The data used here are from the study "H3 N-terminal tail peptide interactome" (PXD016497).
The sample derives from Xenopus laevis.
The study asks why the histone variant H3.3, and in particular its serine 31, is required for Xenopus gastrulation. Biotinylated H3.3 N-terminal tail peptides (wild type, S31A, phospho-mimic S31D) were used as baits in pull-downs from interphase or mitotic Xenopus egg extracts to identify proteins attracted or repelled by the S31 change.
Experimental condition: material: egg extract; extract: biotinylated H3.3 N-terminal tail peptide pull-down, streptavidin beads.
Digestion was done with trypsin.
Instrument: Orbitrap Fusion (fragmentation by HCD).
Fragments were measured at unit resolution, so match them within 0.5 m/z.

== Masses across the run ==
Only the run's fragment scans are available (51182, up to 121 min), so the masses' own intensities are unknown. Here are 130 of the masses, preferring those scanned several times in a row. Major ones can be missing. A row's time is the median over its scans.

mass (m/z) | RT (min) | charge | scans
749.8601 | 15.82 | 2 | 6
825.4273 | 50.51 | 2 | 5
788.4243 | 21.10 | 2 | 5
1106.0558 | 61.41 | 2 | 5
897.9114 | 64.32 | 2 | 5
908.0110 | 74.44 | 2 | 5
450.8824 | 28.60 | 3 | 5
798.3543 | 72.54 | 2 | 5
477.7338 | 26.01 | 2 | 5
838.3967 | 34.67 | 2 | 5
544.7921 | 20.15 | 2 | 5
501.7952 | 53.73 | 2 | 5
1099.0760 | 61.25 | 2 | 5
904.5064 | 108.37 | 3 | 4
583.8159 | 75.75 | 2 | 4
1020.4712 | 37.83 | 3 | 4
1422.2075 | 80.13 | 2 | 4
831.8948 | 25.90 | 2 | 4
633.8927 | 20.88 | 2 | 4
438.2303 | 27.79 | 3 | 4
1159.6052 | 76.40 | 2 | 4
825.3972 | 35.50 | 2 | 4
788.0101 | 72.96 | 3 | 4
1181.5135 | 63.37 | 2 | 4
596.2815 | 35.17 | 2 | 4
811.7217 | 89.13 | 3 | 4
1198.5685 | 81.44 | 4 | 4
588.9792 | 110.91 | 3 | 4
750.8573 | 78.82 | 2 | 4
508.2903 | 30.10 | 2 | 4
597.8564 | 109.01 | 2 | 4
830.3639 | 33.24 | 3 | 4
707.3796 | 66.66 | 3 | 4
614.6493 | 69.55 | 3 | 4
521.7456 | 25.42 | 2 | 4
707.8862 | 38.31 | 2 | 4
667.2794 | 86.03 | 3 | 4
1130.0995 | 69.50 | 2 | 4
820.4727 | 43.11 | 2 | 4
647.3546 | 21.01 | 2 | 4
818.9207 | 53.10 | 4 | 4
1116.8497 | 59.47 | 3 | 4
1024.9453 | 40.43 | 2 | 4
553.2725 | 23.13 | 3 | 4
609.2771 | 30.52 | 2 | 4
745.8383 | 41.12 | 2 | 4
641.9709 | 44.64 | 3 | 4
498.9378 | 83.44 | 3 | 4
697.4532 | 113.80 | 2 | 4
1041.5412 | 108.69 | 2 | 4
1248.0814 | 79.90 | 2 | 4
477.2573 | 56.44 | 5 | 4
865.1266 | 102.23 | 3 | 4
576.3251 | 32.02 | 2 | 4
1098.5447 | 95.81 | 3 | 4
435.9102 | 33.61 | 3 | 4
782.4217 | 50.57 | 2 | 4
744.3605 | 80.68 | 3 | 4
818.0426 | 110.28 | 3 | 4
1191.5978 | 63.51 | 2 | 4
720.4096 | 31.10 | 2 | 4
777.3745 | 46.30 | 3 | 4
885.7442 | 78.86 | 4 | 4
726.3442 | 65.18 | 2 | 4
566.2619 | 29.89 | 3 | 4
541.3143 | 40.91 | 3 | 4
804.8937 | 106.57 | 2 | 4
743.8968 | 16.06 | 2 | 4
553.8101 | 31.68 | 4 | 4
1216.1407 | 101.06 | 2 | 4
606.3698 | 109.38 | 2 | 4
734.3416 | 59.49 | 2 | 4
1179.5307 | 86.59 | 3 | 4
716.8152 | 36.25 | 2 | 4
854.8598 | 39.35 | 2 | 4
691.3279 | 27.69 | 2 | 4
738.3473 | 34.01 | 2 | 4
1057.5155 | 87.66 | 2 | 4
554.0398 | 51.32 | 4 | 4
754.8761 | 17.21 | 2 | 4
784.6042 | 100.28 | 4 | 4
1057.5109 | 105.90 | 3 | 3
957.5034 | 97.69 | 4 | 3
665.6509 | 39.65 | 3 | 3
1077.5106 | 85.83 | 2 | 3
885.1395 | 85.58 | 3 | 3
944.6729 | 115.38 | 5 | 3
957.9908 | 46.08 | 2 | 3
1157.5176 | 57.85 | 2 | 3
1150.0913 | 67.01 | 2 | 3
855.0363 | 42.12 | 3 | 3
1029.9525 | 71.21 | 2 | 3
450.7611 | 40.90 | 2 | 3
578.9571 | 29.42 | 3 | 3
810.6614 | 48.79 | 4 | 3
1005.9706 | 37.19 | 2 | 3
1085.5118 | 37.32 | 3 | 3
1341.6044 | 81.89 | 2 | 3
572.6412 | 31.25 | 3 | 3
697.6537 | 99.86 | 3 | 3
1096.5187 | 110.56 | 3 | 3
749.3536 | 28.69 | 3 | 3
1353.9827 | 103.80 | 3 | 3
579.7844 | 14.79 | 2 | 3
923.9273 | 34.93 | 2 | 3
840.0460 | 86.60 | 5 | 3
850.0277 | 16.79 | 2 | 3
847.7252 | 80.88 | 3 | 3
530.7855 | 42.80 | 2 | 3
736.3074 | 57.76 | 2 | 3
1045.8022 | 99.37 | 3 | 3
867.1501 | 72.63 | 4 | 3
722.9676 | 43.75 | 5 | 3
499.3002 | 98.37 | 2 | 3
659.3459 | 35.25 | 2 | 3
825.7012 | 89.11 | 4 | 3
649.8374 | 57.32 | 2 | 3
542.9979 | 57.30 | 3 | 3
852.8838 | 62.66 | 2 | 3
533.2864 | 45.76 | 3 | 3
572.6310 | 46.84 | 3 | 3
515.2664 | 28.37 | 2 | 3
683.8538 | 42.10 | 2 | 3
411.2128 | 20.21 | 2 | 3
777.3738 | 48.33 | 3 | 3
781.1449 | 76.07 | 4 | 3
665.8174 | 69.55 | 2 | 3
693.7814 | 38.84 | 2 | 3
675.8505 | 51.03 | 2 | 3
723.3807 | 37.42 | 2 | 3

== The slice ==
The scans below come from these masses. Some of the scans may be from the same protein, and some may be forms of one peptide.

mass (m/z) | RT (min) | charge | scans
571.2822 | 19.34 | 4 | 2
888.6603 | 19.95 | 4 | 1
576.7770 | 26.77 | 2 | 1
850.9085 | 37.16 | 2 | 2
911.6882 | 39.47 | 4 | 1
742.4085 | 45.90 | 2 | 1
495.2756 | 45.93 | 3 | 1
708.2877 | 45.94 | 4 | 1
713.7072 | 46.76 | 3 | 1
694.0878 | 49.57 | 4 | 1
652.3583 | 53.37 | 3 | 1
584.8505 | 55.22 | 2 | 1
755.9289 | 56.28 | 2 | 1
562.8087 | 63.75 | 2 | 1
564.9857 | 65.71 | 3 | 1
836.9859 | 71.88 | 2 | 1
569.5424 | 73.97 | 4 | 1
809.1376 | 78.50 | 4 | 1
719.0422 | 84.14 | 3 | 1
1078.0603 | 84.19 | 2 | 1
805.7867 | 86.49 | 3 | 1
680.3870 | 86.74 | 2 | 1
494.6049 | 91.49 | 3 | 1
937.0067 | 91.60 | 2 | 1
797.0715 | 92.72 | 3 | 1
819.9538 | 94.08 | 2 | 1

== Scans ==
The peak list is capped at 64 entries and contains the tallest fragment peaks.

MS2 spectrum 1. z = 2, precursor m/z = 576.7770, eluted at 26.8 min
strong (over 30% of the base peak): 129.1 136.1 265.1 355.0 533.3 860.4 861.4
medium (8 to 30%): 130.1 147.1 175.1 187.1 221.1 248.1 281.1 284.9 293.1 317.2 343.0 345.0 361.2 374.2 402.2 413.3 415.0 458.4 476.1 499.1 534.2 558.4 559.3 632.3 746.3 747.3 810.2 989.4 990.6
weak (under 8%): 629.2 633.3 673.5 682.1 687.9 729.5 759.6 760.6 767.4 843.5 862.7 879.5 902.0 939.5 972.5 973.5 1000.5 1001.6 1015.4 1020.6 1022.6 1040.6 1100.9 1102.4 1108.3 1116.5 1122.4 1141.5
Suggested sequence: YENNVMNIR
Confidence in the match: high
Protein: Serine/threonine-protein phosphatase (ppp3cc.L, A0A8J0T126)
Ions assigned: 175.1 = y1; 265.1 = a2; 293.1 = b2; 374.2 = y6^2; 402.2 = y3; 533.3 = y4; 534.2 = y4 isotope; 632.3 = y5; 633.3 = y5 isotope; 746.3 = y6; 843.5 = y7-NH3; 860.4 = y7; 861.4 = y7 isotope; 972.5 = y8-NH3; 973.5 = y8-NH3 isotope; 989.4 = y8

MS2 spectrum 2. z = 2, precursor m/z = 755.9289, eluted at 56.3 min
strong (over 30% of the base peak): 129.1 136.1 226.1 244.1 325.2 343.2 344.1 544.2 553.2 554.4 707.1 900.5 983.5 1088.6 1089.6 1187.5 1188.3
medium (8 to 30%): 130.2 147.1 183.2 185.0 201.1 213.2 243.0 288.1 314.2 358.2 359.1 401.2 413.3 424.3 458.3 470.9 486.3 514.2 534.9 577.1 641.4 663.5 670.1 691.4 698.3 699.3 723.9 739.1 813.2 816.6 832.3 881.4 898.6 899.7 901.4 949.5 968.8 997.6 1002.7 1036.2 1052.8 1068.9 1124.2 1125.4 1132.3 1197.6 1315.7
Suggested sequence: EALEAVEALVKNPK
Confidence in the match: high
Protein: Cytoskeleton-associated protein 5-A (ckap5-a, Q9PT63)
Ions assigned: 129.1 = y1-H2O; 147.1 = y1; 183.2 = b2-H2O; 201.1 = b2; 226.1 = y2-H2O; 244.1 = y2; 314.2 = b3; 358.2 = y3; 486.3 = y4; 514.2 = b5; 534.9 = y10^2; 691.4 = y13^2; 698.3 = y6; 881.4 = y8-NH3; 898.6 = y8; 997.6 = y9; 1068.9 = y10; 1197.6 = y11

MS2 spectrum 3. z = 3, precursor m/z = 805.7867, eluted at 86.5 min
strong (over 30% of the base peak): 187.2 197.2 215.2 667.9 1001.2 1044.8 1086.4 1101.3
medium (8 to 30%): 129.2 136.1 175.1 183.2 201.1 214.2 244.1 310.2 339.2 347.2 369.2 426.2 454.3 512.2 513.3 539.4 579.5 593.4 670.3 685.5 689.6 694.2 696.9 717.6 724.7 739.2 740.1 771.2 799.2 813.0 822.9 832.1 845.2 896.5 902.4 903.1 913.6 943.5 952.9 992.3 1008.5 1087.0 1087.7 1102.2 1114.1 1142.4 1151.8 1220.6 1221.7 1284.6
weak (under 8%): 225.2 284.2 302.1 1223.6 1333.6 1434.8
Suggested sequence: ITISPLQDLTLYNPERTITVK
Confidence in the match: high
Protein: Insulin-like growth factor 2 mRNA-binding protein 3-A (igf2bp3-a, O73932) (or a close relative)
Ions assigned: 129.2 = y1-H2O; 136.1 = imm Y; 187.2 = a2; 197.2 = b2-H2O; 215.2 = b2; 347.2 = y3; 667.9 = y11^2 or y17^3; 696.9 = y18^3; 717.6 = y6; 832.1 = y14^2; 943.5 = y8; 952.9 = y16^2; 992.3 = y17-H2O^2; 1001.2 = y17^2; 1044.8 = y18^2; 1101.3 = y19^2; 1151.8 = y20^2; 1220.6 = y10; 1221.7 = y10 isotope; 1333.6 = y11; 1434.8 = y12

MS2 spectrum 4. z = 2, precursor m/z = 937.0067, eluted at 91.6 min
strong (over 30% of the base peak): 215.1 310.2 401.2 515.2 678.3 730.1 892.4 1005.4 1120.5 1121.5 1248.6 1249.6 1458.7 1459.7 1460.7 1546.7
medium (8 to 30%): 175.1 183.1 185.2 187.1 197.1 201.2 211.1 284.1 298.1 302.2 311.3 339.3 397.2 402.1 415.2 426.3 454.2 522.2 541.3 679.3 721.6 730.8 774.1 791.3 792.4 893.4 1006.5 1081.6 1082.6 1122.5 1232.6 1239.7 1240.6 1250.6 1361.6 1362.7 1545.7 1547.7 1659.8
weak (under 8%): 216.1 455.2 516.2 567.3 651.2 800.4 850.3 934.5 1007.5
Relative to scan 3, the neutral mass is about 542.34 Da lighter. Recurring here: that scan's b2. Shifted by that mass: that scan's y6 to 175.1 (y1 here), y8 to 401.2 (y3 here), y10 to 678.3 (y5 here), y11 to 791.3 (y6 here), y12 to 892.4 (y7 here).
Suggested sequence: ITISPLQDLTLYNPER
Confidence in the match: high
Protein: Insulin-like growth factor 2 mRNA-binding protein 3-A (igf2bp3-a, O73932) (or a close relative)
Ions assigned: 175.1 = y1; 187.1 = a2; 197.1 = b2-H2O; 215.1 = b2; 310.2 = b3-H2O; 397.2 = b4-H2O; 401.2 = y3; 402.1 = y3 isotope; 415.2 = b4; 515.2 = y4; 516.2 = y4 isotope; 678.3 = y5; 679.3 = y5 isotope; 730.1 = y12^2; 791.3 = y6; 792.4 = y6 isotope; 850.3 = b8-H2O; 892.4 = y7; 893.4 = y7 isotope; 1005.4 = y8; 1006.5 = y8 isotope; 1082.6 = b10; 1120.5 = y9; 1121.5 = y9 isotope; 1248.6 = y10; 1361.6 = y11; 1362.7 = y11 isotope; 1458.7 = y12; 1459.7 = y12 isotope; 1545.7 = y13

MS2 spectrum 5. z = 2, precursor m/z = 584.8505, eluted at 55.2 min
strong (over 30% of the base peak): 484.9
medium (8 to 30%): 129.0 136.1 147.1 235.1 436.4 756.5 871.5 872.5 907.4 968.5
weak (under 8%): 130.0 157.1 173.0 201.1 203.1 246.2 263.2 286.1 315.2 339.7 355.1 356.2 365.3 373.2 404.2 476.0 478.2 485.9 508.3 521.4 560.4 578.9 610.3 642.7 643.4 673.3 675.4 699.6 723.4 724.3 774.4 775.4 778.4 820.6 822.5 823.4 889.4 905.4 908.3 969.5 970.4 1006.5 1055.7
Suggested sequence: LSPPTLNSIVK
Confidence in the match: high
Protein: EF-hand domain-containing protein (XELAEV_18047136mg, A0A974BUG2)
Ions assigned: 129.0 = y1-H2O; 147.1 = y1; 173.0 = a2; 201.1 = b2; 246.2 = y2; 436.4 = y8^2; 478.2 = b5-H2O; 484.9 = y9^2; 560.4 = y5; 673.3 = y6; 723.4 = b7; 756.5 = y7-H2O; 774.4 = y7; 871.5 = y8; 905.4 = b9-H2O; 968.5 = y9; 969.5 = y9 isotope

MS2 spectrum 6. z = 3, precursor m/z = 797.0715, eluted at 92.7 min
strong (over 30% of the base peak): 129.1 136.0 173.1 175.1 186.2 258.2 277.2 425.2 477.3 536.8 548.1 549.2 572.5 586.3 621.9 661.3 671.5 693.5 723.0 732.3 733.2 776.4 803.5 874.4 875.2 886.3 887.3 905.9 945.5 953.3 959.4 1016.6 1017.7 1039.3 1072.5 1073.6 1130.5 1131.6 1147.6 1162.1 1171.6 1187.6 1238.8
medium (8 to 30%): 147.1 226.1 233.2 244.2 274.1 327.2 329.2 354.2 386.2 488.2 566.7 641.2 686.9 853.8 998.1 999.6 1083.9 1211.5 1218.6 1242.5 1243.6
Suggested sequence: KAENDLSEANVAMAAAAALASAATK
Confidence in the match: high
Protein: SWI/SNF related, matrix associated, actin dependent regulator of chromatin, subfamily c, member 1 L homeolog (smarcc1.L, Q7ZY22)
Ions assigned: 129.1 = y1-H2O; 147.1 = y1; 329.2 = b3; 477.3 = y5; 536.8 = b10^2; 548.1 = y6; 586.3 = b11^2; 621.9 = b12^2; 661.3 = y7; 671.5 = b6; 723.0 = b14^2; 732.3 = y8; 733.2 = y8 isotope; 803.5 = y9; 874.4 = y10; 945.5 = y11; 999.6 = y12-NH3; 1016.6 = y12; 1017.7 = y12 isotope; 1072.5 = b10; 1073.6 = b10 isotope; 1147.6 = y13; 1171.6 = b11; 1218.6 = y14; 1242.5 = b12; 1243.6 = b12 isotope

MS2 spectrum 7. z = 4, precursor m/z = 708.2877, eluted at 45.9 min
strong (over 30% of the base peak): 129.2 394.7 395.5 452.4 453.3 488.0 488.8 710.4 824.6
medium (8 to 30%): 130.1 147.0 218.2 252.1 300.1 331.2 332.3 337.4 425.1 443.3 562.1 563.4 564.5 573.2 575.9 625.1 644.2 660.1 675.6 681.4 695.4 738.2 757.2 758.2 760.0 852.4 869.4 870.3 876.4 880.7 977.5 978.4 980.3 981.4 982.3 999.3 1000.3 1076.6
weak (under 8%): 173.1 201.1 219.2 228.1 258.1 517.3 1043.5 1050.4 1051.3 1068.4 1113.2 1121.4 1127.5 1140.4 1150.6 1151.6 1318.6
Suggested sequence: unknown

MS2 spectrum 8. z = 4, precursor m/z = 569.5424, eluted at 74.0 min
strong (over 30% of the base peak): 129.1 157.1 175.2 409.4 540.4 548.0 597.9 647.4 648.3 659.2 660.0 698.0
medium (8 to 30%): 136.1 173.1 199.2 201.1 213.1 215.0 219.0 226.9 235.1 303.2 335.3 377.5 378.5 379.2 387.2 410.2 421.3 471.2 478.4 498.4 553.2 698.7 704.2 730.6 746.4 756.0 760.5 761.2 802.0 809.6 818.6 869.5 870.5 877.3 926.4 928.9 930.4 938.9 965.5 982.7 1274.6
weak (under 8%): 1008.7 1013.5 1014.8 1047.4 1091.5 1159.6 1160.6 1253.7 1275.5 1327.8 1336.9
Suggested sequence: SPDQRGDLIVDFDIRFPER
Confidence in the match: high
Protein: J domain-containing protein (XELAEV_18018953mg, A0A974DFX5)
Ions assigned: 157.1 = a2 or y1-H2O; 175.2 = y1; 201.1 = y3^2; 378.5 = b7^2; 409.4 = y6^2; 540.4 = y8^2; 548.0 = y4; 597.9 = y9^2; 647.4 = y10^2; 659.2 = y16^3; 698.0 = y17^3; 704.2 = y5; 756.0 = b7; 760.5 = y12^2; 928.9 = b16-H2O^2

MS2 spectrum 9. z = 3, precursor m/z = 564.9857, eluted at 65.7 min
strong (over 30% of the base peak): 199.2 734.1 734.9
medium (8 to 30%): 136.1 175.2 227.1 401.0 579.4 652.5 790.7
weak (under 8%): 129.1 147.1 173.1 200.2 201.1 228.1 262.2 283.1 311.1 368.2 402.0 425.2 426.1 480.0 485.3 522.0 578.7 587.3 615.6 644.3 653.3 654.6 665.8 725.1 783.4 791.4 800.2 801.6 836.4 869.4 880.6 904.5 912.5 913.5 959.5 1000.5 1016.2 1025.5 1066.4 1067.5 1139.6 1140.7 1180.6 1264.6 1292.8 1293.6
Suggested sequence: LIYFNLEGRGEILR
Confidence in the match: high
Protein: glutathione transferase (hpgds.S, Q7SZA7)
Ions assigned: 136.1 = imm Y; 175.2 = y1; 199.2 = a2; 227.1 = b2; 401.0 = y7^2; 522.0 = y9^2; 578.7 = y10^2; 587.3 = y5; 652.5 = y11^2; 725.1 = y12-H2O^2; 734.1 = y12^2; 783.4 = y7-NH3; 790.7 = y13^2; 912.5 = y8-NH3; 1139.6 = y10-NH3; 1140.7 = y10-NH3 isotope

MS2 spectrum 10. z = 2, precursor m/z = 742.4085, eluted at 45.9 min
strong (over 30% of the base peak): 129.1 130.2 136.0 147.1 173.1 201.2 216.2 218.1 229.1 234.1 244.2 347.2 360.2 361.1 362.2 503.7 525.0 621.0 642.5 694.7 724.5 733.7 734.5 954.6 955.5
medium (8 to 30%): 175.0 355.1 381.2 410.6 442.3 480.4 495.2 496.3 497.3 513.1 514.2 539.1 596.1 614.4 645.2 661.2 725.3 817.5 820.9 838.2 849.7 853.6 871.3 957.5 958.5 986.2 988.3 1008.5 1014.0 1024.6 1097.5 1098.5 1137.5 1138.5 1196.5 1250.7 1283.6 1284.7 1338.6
Suggested sequence: QDERPPLTSLLSK
Confidence in the match: high
Protein: Cytoskeleton-associated protein 5-A (ckap5-a, Q9PT63)
Ions assigned: 129.1 = y1-H2O; 147.1 = y1; 234.1 = y2; 244.2 = b2; 347.2 = y3; 355.1 = b3-H2O; 362.2 = b6^2; 381.2 = y7^2; 442.3 = y4-H2O; 621.0 = y11^2; 733.7 = prec-H2O^2; 955.5 = y9; 1024.6 = b9; 1137.5 = b10; 1250.7 = b11; 1338.6 = y12-NH3

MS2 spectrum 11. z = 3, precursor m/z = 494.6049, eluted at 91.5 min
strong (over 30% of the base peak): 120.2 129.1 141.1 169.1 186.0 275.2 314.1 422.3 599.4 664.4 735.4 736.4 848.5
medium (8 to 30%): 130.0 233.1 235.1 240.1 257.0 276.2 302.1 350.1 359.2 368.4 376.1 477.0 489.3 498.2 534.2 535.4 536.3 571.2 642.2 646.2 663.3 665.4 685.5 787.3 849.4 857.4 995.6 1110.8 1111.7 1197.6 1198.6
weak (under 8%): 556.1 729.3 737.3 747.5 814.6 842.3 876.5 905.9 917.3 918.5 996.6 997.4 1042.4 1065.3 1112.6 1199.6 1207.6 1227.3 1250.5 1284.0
Suggested sequence: ANVSDFLAEIFKK
Confidence in the match: high
Protein: a variant or close relative of Cytoskeleton-associated protein 5-A (ckap5-a, Q9PT63)
Ions assigned: 120.2 = imm F; 129.1 = y1-H2O; 186.0 = b2; 275.2 = y2; 359.2 = y6-H2O^2; 368.4 = y6^2; 422.3 = y3; 498.2 = y8^2; 535.4 = y4; 556.1 = y9^2; 599.4 = y10^2; 664.4 = y5; 729.3 = b7-H2O; 735.4 = y6; 736.4 = y6 isotope; 747.5 = b7; 848.5 = y7; 995.6 = y8; 996.6 = y8 isotope; 1042.4 = b10-H2O; 1197.6 = y10; 1198.6 = y10 isotope; 1207.6 = b11

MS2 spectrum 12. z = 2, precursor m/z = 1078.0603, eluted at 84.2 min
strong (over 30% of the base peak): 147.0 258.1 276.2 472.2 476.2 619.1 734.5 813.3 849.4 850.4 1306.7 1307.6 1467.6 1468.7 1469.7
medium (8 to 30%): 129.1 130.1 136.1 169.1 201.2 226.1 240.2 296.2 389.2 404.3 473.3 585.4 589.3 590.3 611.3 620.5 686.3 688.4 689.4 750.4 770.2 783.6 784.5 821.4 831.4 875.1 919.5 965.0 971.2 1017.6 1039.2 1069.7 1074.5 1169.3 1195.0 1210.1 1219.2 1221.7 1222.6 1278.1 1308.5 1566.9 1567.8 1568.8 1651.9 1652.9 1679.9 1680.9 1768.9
Suggested sequence: VRTDITYPAGFMDVISIEK
Confidence in the match: high
Protein: Small ribosomal subunit protein eS4 (rps4, P49401)
Ions assigned: 129.1 = y1-H2O; 136.1 = imm Y; 147.0 = y1; 258.1 = y2-H2O; 276.2 = y2; 389.2 = y3; 472.2 = b4; 476.2 = y4; 585.4 = b5; 589.3 = y5; 590.3 = y5 isotope; 611.3 = b11^2; 686.3 = b6; 688.4 = y6; 734.5 = b13^2; 821.4 = a7; 831.4 = b7-H2O; 849.4 = b7; 850.4 = b7 isotope; 1017.6 = b9; 1074.5 = b10; 1221.7 = b11; 1306.7 = y12; 1467.6 = b13; 1468.7 = b13 isotope; 1469.7 = y13; 1679.9 = b15

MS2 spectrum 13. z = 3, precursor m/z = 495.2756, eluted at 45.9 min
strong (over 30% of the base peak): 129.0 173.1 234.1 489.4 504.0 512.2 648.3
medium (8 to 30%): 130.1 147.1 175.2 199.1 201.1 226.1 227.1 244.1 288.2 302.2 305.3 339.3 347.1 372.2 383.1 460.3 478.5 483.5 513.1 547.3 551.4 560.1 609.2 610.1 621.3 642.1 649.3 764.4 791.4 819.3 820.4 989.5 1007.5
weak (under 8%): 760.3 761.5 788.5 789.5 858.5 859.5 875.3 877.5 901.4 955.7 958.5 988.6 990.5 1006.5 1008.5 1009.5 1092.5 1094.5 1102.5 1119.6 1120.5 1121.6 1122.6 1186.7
The same neutral mass as scan 10, at another charge and at about the same time. The peaks in common include that scan's b2, y1, y2, y3, y9 and y11^2.
Suggested sequence: QDERPPLTSLLSK
Confidence in the match: high
Protein: Cytoskeleton-associated protein 5-A (ckap5-a, Q9PT63)
Ions assigned: 129.0 = y1-H2O; 147.1 = y1; 226.1 = b2-H2O; 234.1 = y2; 244.1 = b2; 347.1 = y3; 372.2 = y7-H2O^2; 460.3 = y4; 478.5 = y9^2; 489.4 = prec-H2O^3; 547.3 = y5; 609.2 = b5-NH3; 610.1 = b5-NH3 isotope; 621.3 = y11^2; 648.3 = y6; 649.3 = y6 isotope; 819.3 = b7-NH3; 820.4 = b7-NH3 isotope; 858.5 = y8; 955.7 = y9; 1006.5 = b9-H2O; 1007.5 = b9-NH3; 1094.5 = y10-NH3; 1119.6 = b10-H2O; 1120.5 = b10-NH3; 1121.6 = b10-NH3 isotope

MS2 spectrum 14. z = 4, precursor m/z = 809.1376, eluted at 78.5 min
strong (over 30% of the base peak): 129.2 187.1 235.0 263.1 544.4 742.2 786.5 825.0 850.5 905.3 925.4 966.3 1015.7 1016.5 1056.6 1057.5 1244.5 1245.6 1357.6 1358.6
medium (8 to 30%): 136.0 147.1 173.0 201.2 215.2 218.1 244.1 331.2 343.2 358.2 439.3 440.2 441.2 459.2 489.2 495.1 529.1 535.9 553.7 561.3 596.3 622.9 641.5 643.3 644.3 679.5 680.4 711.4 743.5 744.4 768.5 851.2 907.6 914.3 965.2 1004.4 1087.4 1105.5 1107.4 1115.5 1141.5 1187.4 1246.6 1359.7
Suggested sequence: MMVDKDGQVTVTNDGATILGMMDVDHQIAK
Confidence in the match: high
Protein: a variant or close relative of T-complex protein 1 subunit epsilon (XELAEV_18000429mg, A0A974GZ61)
Ions assigned: 147.1 = y1; 201.2 = y2-NH3; 218.1 = y2; 235.0 = a2; 263.1 = b2; 331.2 = y3; 441.2 = y4-H2O; 459.2 = y4; 596.3 = y5; 622.9 = y11^2; 679.5 = y12^2; 711.4 = y6; 786.5 = y14^2; 850.5 = y16^2; 905.3 = b8; 925.4 = y8; 965.2 = y18^2; 1004.4 = b9; 1015.7 = y19^2; 1056.6 = y9; 1057.5 = y9 isotope; 1087.4 = b10-H2O; 1105.5 = b10; 1115.5 = y21^2; 1187.4 = y10; 1244.5 = y11; 1245.6 = y11 isotope; 1357.6 = y12; 1358.6 = y12 isotope

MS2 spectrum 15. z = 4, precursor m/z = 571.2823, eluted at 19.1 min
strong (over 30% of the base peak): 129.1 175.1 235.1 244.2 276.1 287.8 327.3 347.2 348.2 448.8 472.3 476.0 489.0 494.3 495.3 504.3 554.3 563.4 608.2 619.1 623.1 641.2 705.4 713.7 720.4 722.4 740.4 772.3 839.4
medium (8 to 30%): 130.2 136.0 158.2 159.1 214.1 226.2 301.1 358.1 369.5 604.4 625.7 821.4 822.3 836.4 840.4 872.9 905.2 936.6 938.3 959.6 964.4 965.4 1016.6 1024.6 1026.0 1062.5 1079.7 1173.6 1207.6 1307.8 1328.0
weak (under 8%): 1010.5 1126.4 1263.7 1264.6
Suggested sequence: HPGSFDVVHVKDANGNNFATR
Confidence in the match: high
Protein: Small ribosomal subunit protein eS4 (rps4, P49401)
Ions assigned: 175.1 = y1; 235.1 = b2; 276.1 = y2; 347.2 = y3; 489.0 = b9^2; 494.3 = y4; 604.4 = y11^2; 608.2 = y5; 641.2 = b6; 722.4 = y6 or y13^2; 740.4 = b7; 821.4 = y15^2 or b8-H2O; 839.4 = b8; 840.4 = b8 isotope; 959.6 = b18-H2O^2; 964.4 = y9; 965.4 = y9 isotope; 1024.6 = y19^2; 1062.5 = y10-NH3; 1207.6 = y11

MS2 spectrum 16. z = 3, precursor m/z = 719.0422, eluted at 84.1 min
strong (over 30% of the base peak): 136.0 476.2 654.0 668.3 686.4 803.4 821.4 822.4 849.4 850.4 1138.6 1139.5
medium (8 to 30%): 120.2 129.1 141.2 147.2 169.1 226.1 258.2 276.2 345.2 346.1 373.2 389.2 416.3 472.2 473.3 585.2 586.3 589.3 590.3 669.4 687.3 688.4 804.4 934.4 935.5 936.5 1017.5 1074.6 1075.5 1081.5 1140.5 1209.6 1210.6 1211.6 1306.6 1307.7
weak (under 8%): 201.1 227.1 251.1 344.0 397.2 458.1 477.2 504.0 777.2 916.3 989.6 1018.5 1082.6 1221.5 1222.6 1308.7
Same neutral mass as scan 12, at another charge and at about the same time. The peaks in common include scan 12's b11, y1, y2, y3, y4, y5, y6 and y12.
Suggested sequence: VRTDITYPAGFMDVISIEK
Confidence in the match: high
Protein: Small ribosomal subunit protein eS4 (rps4, P49401)
Ions assigned: 129.1 = y1-H2O; 136.0 = imm Y; 147.2 = y1; 258.2 = y2-H2O; 276.2 = y2; 389.2 = y3; 458.1 = y4-H2O; 472.2 = b4; 473.3 = b4 isotope; 476.2 = y4; 477.2 = y4 isotope; 585.2 = b5; 589.3 = y5; 590.3 = y5 isotope; 654.0 = y12^2; 686.4 = b6; 687.3 = b6 isotope; 688.4 = y6; 803.4 = y7; 821.4 = a7; 849.4 = b7; 850.4 = b7 isotope; 916.3 = y8-H2O; 934.4 = y8; 1017.5 = b9; 1018.5 = b9 isotope; 1074.6 = b10; 1075.5 = b10 isotope; 1081.5 = y9; 1082.6 = y9 isotope; 1138.6 = y10; 1209.6 = y11; 1221.5 = b11; 1306.6 = y12; 1307.7 = y12 isotope

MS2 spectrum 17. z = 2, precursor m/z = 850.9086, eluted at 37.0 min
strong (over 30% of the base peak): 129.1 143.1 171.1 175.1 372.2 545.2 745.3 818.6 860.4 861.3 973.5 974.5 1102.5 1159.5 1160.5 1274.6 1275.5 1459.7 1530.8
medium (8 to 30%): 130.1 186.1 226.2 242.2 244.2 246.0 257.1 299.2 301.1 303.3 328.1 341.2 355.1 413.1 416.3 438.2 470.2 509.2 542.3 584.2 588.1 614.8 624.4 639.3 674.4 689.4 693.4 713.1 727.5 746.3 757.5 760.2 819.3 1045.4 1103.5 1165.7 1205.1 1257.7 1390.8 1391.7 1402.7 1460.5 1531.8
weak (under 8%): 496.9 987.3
Suggested sequence: AVAGQDGEIDAEELQR
Confidence in the match: high
Protein: EF-hand domain-containing protein (XELAEV_18047136mg, A0A974BUG2)
Ions assigned: 143.1 = a2; 171.1 = b2; 175.1 = y1; 242.2 = b3; 299.2 = b4; 303.3 = y2; 416.3 = y3; 542.3 = b6; 545.2 = y4; 674.4 = y5; 745.3 = y6; 746.3 = y6 isotope; 860.4 = y7; 861.3 = y7 isotope; 973.5 = y8; 974.5 = y8 isotope; 1102.5 = y9; 1103.5 = y9 isotope; 1159.5 = y10; 1160.5 = y10 isotope; 1274.6 = y11; 1275.5 = y11 isotope; 1402.7 = y12; 1459.7 = y13; 1460.5 = y13 isotope; 1530.8 = y14; 1531.8 = y14 isotope

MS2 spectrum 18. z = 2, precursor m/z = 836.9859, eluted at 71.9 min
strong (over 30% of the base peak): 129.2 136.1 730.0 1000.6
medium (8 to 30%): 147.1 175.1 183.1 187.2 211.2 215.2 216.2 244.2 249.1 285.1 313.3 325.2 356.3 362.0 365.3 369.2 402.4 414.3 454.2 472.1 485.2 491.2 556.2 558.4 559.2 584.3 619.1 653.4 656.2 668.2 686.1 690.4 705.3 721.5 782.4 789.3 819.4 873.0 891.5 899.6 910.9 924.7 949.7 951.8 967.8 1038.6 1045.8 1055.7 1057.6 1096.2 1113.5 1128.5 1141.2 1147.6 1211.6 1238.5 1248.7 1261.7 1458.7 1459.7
Suggested sequence: TIPLTFTDIIRPGTK
Confidence in the match: high
Protein: J domain-containing protein (XELAEV_18018953mg, A0A974DFX5)
Ions assigned: 129.2 = y1-H2O; 147.1 = y1; 187.2 = a2; 215.2 = b2; 402.4 = y4; 558.4 = y5; 653.4 = y6-H2O; 730.0 = y13^2; 899.6 = y8; 1000.6 = y9; 1147.6 = y10; 1248.7 = y11; 1458.7 = y13

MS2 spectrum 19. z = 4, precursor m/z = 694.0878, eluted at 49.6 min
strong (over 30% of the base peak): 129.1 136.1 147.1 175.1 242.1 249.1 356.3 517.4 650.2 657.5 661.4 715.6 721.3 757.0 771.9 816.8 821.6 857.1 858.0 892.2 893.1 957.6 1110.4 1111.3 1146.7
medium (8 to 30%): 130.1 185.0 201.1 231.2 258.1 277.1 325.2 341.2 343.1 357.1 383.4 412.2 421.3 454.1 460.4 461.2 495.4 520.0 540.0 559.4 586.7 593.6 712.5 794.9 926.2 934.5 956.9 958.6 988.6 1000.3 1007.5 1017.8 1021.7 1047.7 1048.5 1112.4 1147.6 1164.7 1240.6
Suggested sequence: QTLQSATEEAAEAQEEVRGFSPQHK isolated at M+2
Confidence in the match: fairly high
Protein: a variant or close relative of Serine/threonine-protein phosphatase (ppp3cc.L, A0A8J0T126)
Ions assigned: 129.1 = y1-H2O; 147.1 = y1; 325.2 = b3-H2O; 343.1 = b3; 412.2 = y3; 712.5 = y12-H2O^2 or b7-H2O; 721.3 = y12^2; 757.0 = y13^2; 821.6 = y14^2; 857.1 = y15^2; 892.2 = y16^2; 956.9 = y17^2; 988.6 = b9; 1021.7 = y18^2

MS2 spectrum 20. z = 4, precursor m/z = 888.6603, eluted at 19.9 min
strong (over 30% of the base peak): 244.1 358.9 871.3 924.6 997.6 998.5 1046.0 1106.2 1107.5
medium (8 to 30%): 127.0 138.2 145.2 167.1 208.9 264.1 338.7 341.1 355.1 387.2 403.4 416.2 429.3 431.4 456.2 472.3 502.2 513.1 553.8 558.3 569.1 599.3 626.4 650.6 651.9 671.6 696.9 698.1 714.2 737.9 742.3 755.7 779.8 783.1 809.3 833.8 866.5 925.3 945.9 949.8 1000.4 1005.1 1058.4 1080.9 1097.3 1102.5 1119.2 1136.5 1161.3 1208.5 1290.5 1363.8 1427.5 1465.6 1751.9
Suggested sequence: ASSKQPPAVAQASAS[+79.9663]PPPAASSDSGSSTSDYKPDPK
Confidence in the match: medium
Also possible: ASSKQPPAVAQAS[+79.9663]ASPPPAASSDSGSSTSDYKPDPK [very low]
Too few site-determining ions to place the modification firmly.
Protein: Cytoskeleton-associated protein 5-A (ckap5-a, Q9PT63)
Ions assigned under the best match: 244.1 = y2; 341.1 = y3-H2O; 456.2 = y4; 502.2 = b5; 599.3 = b6; 742.3 = y14^2; 779.8 = b16^2 or b17-H3PO4^2; 866.5 = b9; 997.6 = y20^2; 1046.0 = y21^2; 1208.5 = y24^2 or b26^2; 1465.6 = y14-H2O

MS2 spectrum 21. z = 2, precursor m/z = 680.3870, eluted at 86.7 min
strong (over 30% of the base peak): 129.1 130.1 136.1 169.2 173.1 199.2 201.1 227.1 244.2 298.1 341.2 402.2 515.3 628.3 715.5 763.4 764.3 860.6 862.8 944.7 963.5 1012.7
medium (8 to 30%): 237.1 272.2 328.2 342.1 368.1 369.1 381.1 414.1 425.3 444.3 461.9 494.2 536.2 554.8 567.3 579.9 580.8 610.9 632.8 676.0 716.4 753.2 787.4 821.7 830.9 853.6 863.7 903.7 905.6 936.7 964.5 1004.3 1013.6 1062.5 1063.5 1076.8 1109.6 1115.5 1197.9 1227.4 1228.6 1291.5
Suggested sequence: SLPVTVPVWSFK
Confidence in the match: high
Protein: AKT1 substrate 1 (Proline rich) S homeolog (akt1s1.S, Q6NRT7)
Ions assigned: 129.1 = y1-H2O; 173.1 = a2; 201.1 = b2; 298.1 = b3; 381.1 = y3; 567.3 = y4; 763.4 = y6; 963.5 = y8; 964.5 = y8 isotope; 1062.5 = y9

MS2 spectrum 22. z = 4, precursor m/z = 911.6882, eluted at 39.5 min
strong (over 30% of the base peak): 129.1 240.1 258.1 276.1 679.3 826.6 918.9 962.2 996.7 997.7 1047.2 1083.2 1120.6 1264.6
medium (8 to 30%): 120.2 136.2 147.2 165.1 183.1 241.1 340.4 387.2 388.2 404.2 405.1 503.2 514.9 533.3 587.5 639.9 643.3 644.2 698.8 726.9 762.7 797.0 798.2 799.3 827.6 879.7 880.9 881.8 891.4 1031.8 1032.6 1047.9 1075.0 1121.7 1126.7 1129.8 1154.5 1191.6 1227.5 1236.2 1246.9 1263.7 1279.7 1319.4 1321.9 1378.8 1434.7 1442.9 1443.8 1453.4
Suggested sequence: EQFQQVELDSNQTRPSTTTSSSASSTNIDDLKK isolated at M+1
Confidence in the match: low
Also possible: EQFQQVELDSN[+0.9840]QTRPSTTTSSSASSTNIDDLKK [very low]; EQFQQVELDSNQ[+0.9840]TRPSTTTSSSASSTNIDDLKK [very low]
Protein: a variant or close relative of Cytoskeleton-associated protein 5-A (ckap5-a, Q9PT63), if the peptide is right
Ions assigned under the best match: 120.2 = imm F; 129.1 = y1-H2O; 147.2 = y1; 240.1 = b2-H2O; 258.1 = b2; 387.2 = b3-H2O; 503.2 = y4; 533.3 = b4; 639.9 = y12^2; 643.3 = b5-H2O; 726.9 = y14^2; 918.9 = y26^3; 962.2 = y27^3; 1120.6 = y10; 1121.7 = y10 isotope; 1191.6 = y11; 1263.7 = y24^2; 1434.7 = y14-H2O

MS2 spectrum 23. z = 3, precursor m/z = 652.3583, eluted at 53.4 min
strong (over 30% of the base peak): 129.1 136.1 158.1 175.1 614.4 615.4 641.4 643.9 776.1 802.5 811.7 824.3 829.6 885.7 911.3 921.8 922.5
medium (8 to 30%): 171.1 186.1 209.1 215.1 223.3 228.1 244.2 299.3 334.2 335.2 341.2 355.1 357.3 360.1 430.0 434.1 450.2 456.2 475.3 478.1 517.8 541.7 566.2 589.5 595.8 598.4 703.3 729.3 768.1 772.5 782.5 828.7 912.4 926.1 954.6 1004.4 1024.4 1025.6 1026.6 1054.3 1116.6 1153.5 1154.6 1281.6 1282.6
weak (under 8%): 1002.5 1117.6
Suggested sequence: LGYAGIVKEISFGTTKDR
Confidence in the match: high
Protein: T-complex protein 1 subunit epsilon (XELAEV_18000429mg, A0A974GZ61)
Ions assigned: 136.1 = imm Y; 171.1 = b2; 175.1 = y1; 334.2 = b3; 456.2 = y8^2; 517.8 = y14^3; 566.2 = b11^2; 595.8 = y16^3; 641.4 = y11^2; 776.1 = y14^2; 802.5 = b8; 811.7 = y15^2; 824.3 = y7; 911.3 = y8; 912.4 = y8 isotope; 921.8 = y17^2; 1024.4 = y9; 1153.5 = y10; 1154.6 = y10 isotope; 1281.6 = y11; 1282.6 = y11 isotope

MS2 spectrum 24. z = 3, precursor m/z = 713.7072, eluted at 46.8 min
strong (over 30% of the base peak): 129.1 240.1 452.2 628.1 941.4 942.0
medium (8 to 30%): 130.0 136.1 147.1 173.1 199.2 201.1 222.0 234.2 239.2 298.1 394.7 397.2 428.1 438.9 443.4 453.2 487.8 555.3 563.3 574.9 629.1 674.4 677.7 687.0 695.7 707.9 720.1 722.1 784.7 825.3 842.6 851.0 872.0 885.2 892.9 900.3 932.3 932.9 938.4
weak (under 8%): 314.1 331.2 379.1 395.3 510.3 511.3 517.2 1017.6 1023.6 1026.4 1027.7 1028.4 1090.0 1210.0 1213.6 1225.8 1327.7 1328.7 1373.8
Suggested sequence: EKPTDLQNFGLRTEIYSK
Confidence in the match: high
Protein: SWI/SNF related, matrix associated, actin dependent regulator of chromatin, subfamily c, member 1 L homeolog (smarcc1.L, Q7ZY22)
Ions assigned: 129.1 = y1-H2O; 136.1 = imm Y; 147.1 = y1; 199.2 = y3^2; 234.2 = y2; 240.1 = b2-H2O; 379.1 = y3-H2O; 397.2 = y3; 443.4 = y11^3; 510.3 = y4; 628.1 = y16^3; 707.9 = prec-H2O^3; 784.7 = y13^2; 842.6 = y14^2; 872.0 = b15^2; 892.9 = y15^2; 941.4 = y16^2; 1213.6 = y10; 1327.7 = y11; 1328.7 = y11 isotope

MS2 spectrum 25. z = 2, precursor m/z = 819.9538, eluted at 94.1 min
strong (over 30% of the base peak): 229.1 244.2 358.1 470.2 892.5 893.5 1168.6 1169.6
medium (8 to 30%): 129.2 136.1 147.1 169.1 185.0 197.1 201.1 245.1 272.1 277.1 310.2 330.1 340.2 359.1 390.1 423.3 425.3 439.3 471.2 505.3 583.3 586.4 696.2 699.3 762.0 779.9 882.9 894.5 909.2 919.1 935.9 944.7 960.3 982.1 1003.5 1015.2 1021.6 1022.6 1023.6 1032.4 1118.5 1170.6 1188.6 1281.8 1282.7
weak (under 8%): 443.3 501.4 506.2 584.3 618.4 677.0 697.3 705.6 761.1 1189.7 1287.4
Suggested sequence: LDEIFEPVLIPEPK
Confidence in the match: high
Protein: Cytoskeleton-associated protein 5-A (ckap5-a, Q9PT63)
Ions assigned: 129.2 = y1-H2O; 147.1 = y1; 201.1 = a2; 229.1 = b2; 244.2 = y2; 330.1 = a3; 340.2 = b3-H2O; 358.1 = b3; 359.1 = b3 isotope; 443.3 = a4; 470.2 = y4; 471.2 = b4; 583.3 = y5; 618.4 = b5; 892.5 = y8; 1003.5 = y9-H2O; 1021.6 = y9; 1168.6 = y10; 1169.6 = b10; 1170.6 = b10 isotope; 1281.8 = y11; 1282.7 = y11 isotope

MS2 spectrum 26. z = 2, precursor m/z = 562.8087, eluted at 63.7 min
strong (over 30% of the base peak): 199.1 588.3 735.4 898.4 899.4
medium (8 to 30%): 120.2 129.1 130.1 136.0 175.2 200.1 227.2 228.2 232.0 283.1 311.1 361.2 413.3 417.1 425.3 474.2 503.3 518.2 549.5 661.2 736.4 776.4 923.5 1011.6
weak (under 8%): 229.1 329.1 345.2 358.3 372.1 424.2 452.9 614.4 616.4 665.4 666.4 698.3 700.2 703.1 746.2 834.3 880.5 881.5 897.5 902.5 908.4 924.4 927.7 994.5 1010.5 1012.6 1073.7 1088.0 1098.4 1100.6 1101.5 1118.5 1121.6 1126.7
Suggested sequence: LIYFNLEGR
Confidence in the match: high
Protein: glutathione transferase (hpgds.S, Q7SZA7)
Ions assigned: 120.2 = imm F; 136.0 = imm Y; 175.2 = y1; 199.1 = a2; 227.2 = b2; 232.0 = y2; 361.2 = y3; 372.1 = b3-H2O; 474.2 = y4; 588.3 = y5; 735.4 = y6; 736.4 = y6 isotope; 880.5 = y7-H2O; 898.4 = y7; 899.4 = y7 isotope; 994.5 = y8-NH3; 1011.6 = y8; 1012.6 = y8 isotope

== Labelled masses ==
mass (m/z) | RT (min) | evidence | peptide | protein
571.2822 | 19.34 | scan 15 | HPGSFDVVHVKDANGNNFATR | rps4
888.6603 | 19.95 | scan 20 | ASSKQPPAVAQASAS[+79.9663]PPPAASSDSGSSTSDYKPDPK (site uncertain) | ckap5-a
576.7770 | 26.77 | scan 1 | YENNVMNIR | ppp3cc.L
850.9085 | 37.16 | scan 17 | AVAGQDGEIDAEELQR | EF-hand domain-containing protein (A0A974BUG2)
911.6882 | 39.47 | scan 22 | EQFQQVELDSNQTRPSTTTSSSASSTNIDDLKK isolated at M+1 (only a guess) | a variant or close relative of ckap5-a, if the peptide is right
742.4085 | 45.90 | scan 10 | QDERPPLTSLLSK | ckap5-a
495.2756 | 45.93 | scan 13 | QDERPPLTSLLSK | ckap5-a
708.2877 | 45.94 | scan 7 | unassigned | -
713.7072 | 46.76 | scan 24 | EKPTDLQNFGLRTEIYSK | smarcc1.L
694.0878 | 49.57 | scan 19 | QTLQSATEEAAEAQEEVRGFSPQHK isolated at M+2 | a variant or close relative of ppp3cc.L
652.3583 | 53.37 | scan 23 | LGYAGIVKEISFGTTKDR | T-complex protein 1 subunit epsilon (A0A974GZ61)
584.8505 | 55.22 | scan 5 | LSPPTLNSIVK | EF-hand domain-containing protein (A0A974BUG2)
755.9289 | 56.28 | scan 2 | EALEAVEALVKNPK | ckap5-a
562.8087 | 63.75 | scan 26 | LIYFNLEGR | hpgds.S
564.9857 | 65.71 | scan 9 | LIYFNLEGRGEILR | hpgds.S
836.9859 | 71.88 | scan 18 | TIPLTFTDIIRPGTK | J domain-containing protein (A0A974DFX5)
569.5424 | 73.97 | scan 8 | SPDQRGDLIVDFDIRFPER | J domain-containing protein (A0A974DFX5)
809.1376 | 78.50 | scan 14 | MMVDKDGQVTVTNDGATILGMMDVDHQIAK | a variant or close relative of T-complex protein 1 subunit epsilon (A0A974GZ61)
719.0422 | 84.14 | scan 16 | VRTDITYPAGFMDVISIEK | rps4
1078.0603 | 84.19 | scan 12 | VRTDITYPAGFMDVISIEK | rps4
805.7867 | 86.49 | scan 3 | ITISPLQDLTLYNPERTITVK | igf2bp3-a (or a close relative)
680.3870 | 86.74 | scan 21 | SLPVTVPVWSFK | akt1s1.S
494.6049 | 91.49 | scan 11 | ANVSDFLAEIFKK | a variant or close relative of ckap5-a
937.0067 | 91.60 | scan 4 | ITISPLQDLTLYNPER | igf2bp3-a (or a close relative)
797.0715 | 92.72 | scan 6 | KAENDLSEANVAMAAAAALASAATK | smarcc1.L
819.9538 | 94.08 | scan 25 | LDEIFEPVLIPEPK | ckap5-a

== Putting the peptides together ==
- Scans 1 and 19: 2 peptides of Serine/threonine-protein phosphatase (ppp3cc.L, A0A8J0T126) or of its close relatives.
- Scans 2, 10, 11, 13, 20 and 25: 5 peptides of Cytoskeleton-associated protein 5-A (ckap5-a, Q9PT63) or of its close relatives. Scan 22 may belong here too.
- Scans 3 and 4: 2 peptides of Insulin-like growth factor 2 mRNA-binding protein 3-A (igf2bp3-a, O73932). These scans cover residues 320-340 of its 594 residues. Each could also come from a close relative.
- Scans 5 and 17: 2 peptides of EF-hand domain-containing protein (XELAEV_18047136mg, A0A974BUG2). These scans cover residues 90-105 and 185-195 of its 247 residues.
- Scans 6 and 24: 2 peptides of SWI/SNF related, matrix associated, actin dependent regulator of chromatin, subfamily c, member 1 L homeolog (smarcc1.L, Q7ZY22). These scans cover residues 690-707 and 954-978 of its 1226 residues.
- Scans 8 and 18: 2 peptides of J domain-containing protein (XELAEV_18018953mg, A0A974DFX5). These scans cover residues 287-301 and 314-332 of its 347 residues.
- Scans 9 and 26: 2 peptides of glutathione transferase (hpgds.S, Q7SZA7). These scans cover residues 6-19 of its 197 residues.
- Scans 12, 15 and 16: 2 peptides of Small ribosomal subunit protein eS4 (rps4, P49401). These scans cover residues 76-94 and 201-221 of its 263 residues.
- Scans 14 and 23: 2 peptides of T-complex protein 1 subunit epsilon (XELAEV_18000429mg, A0A974GZ61) or of its close relatives.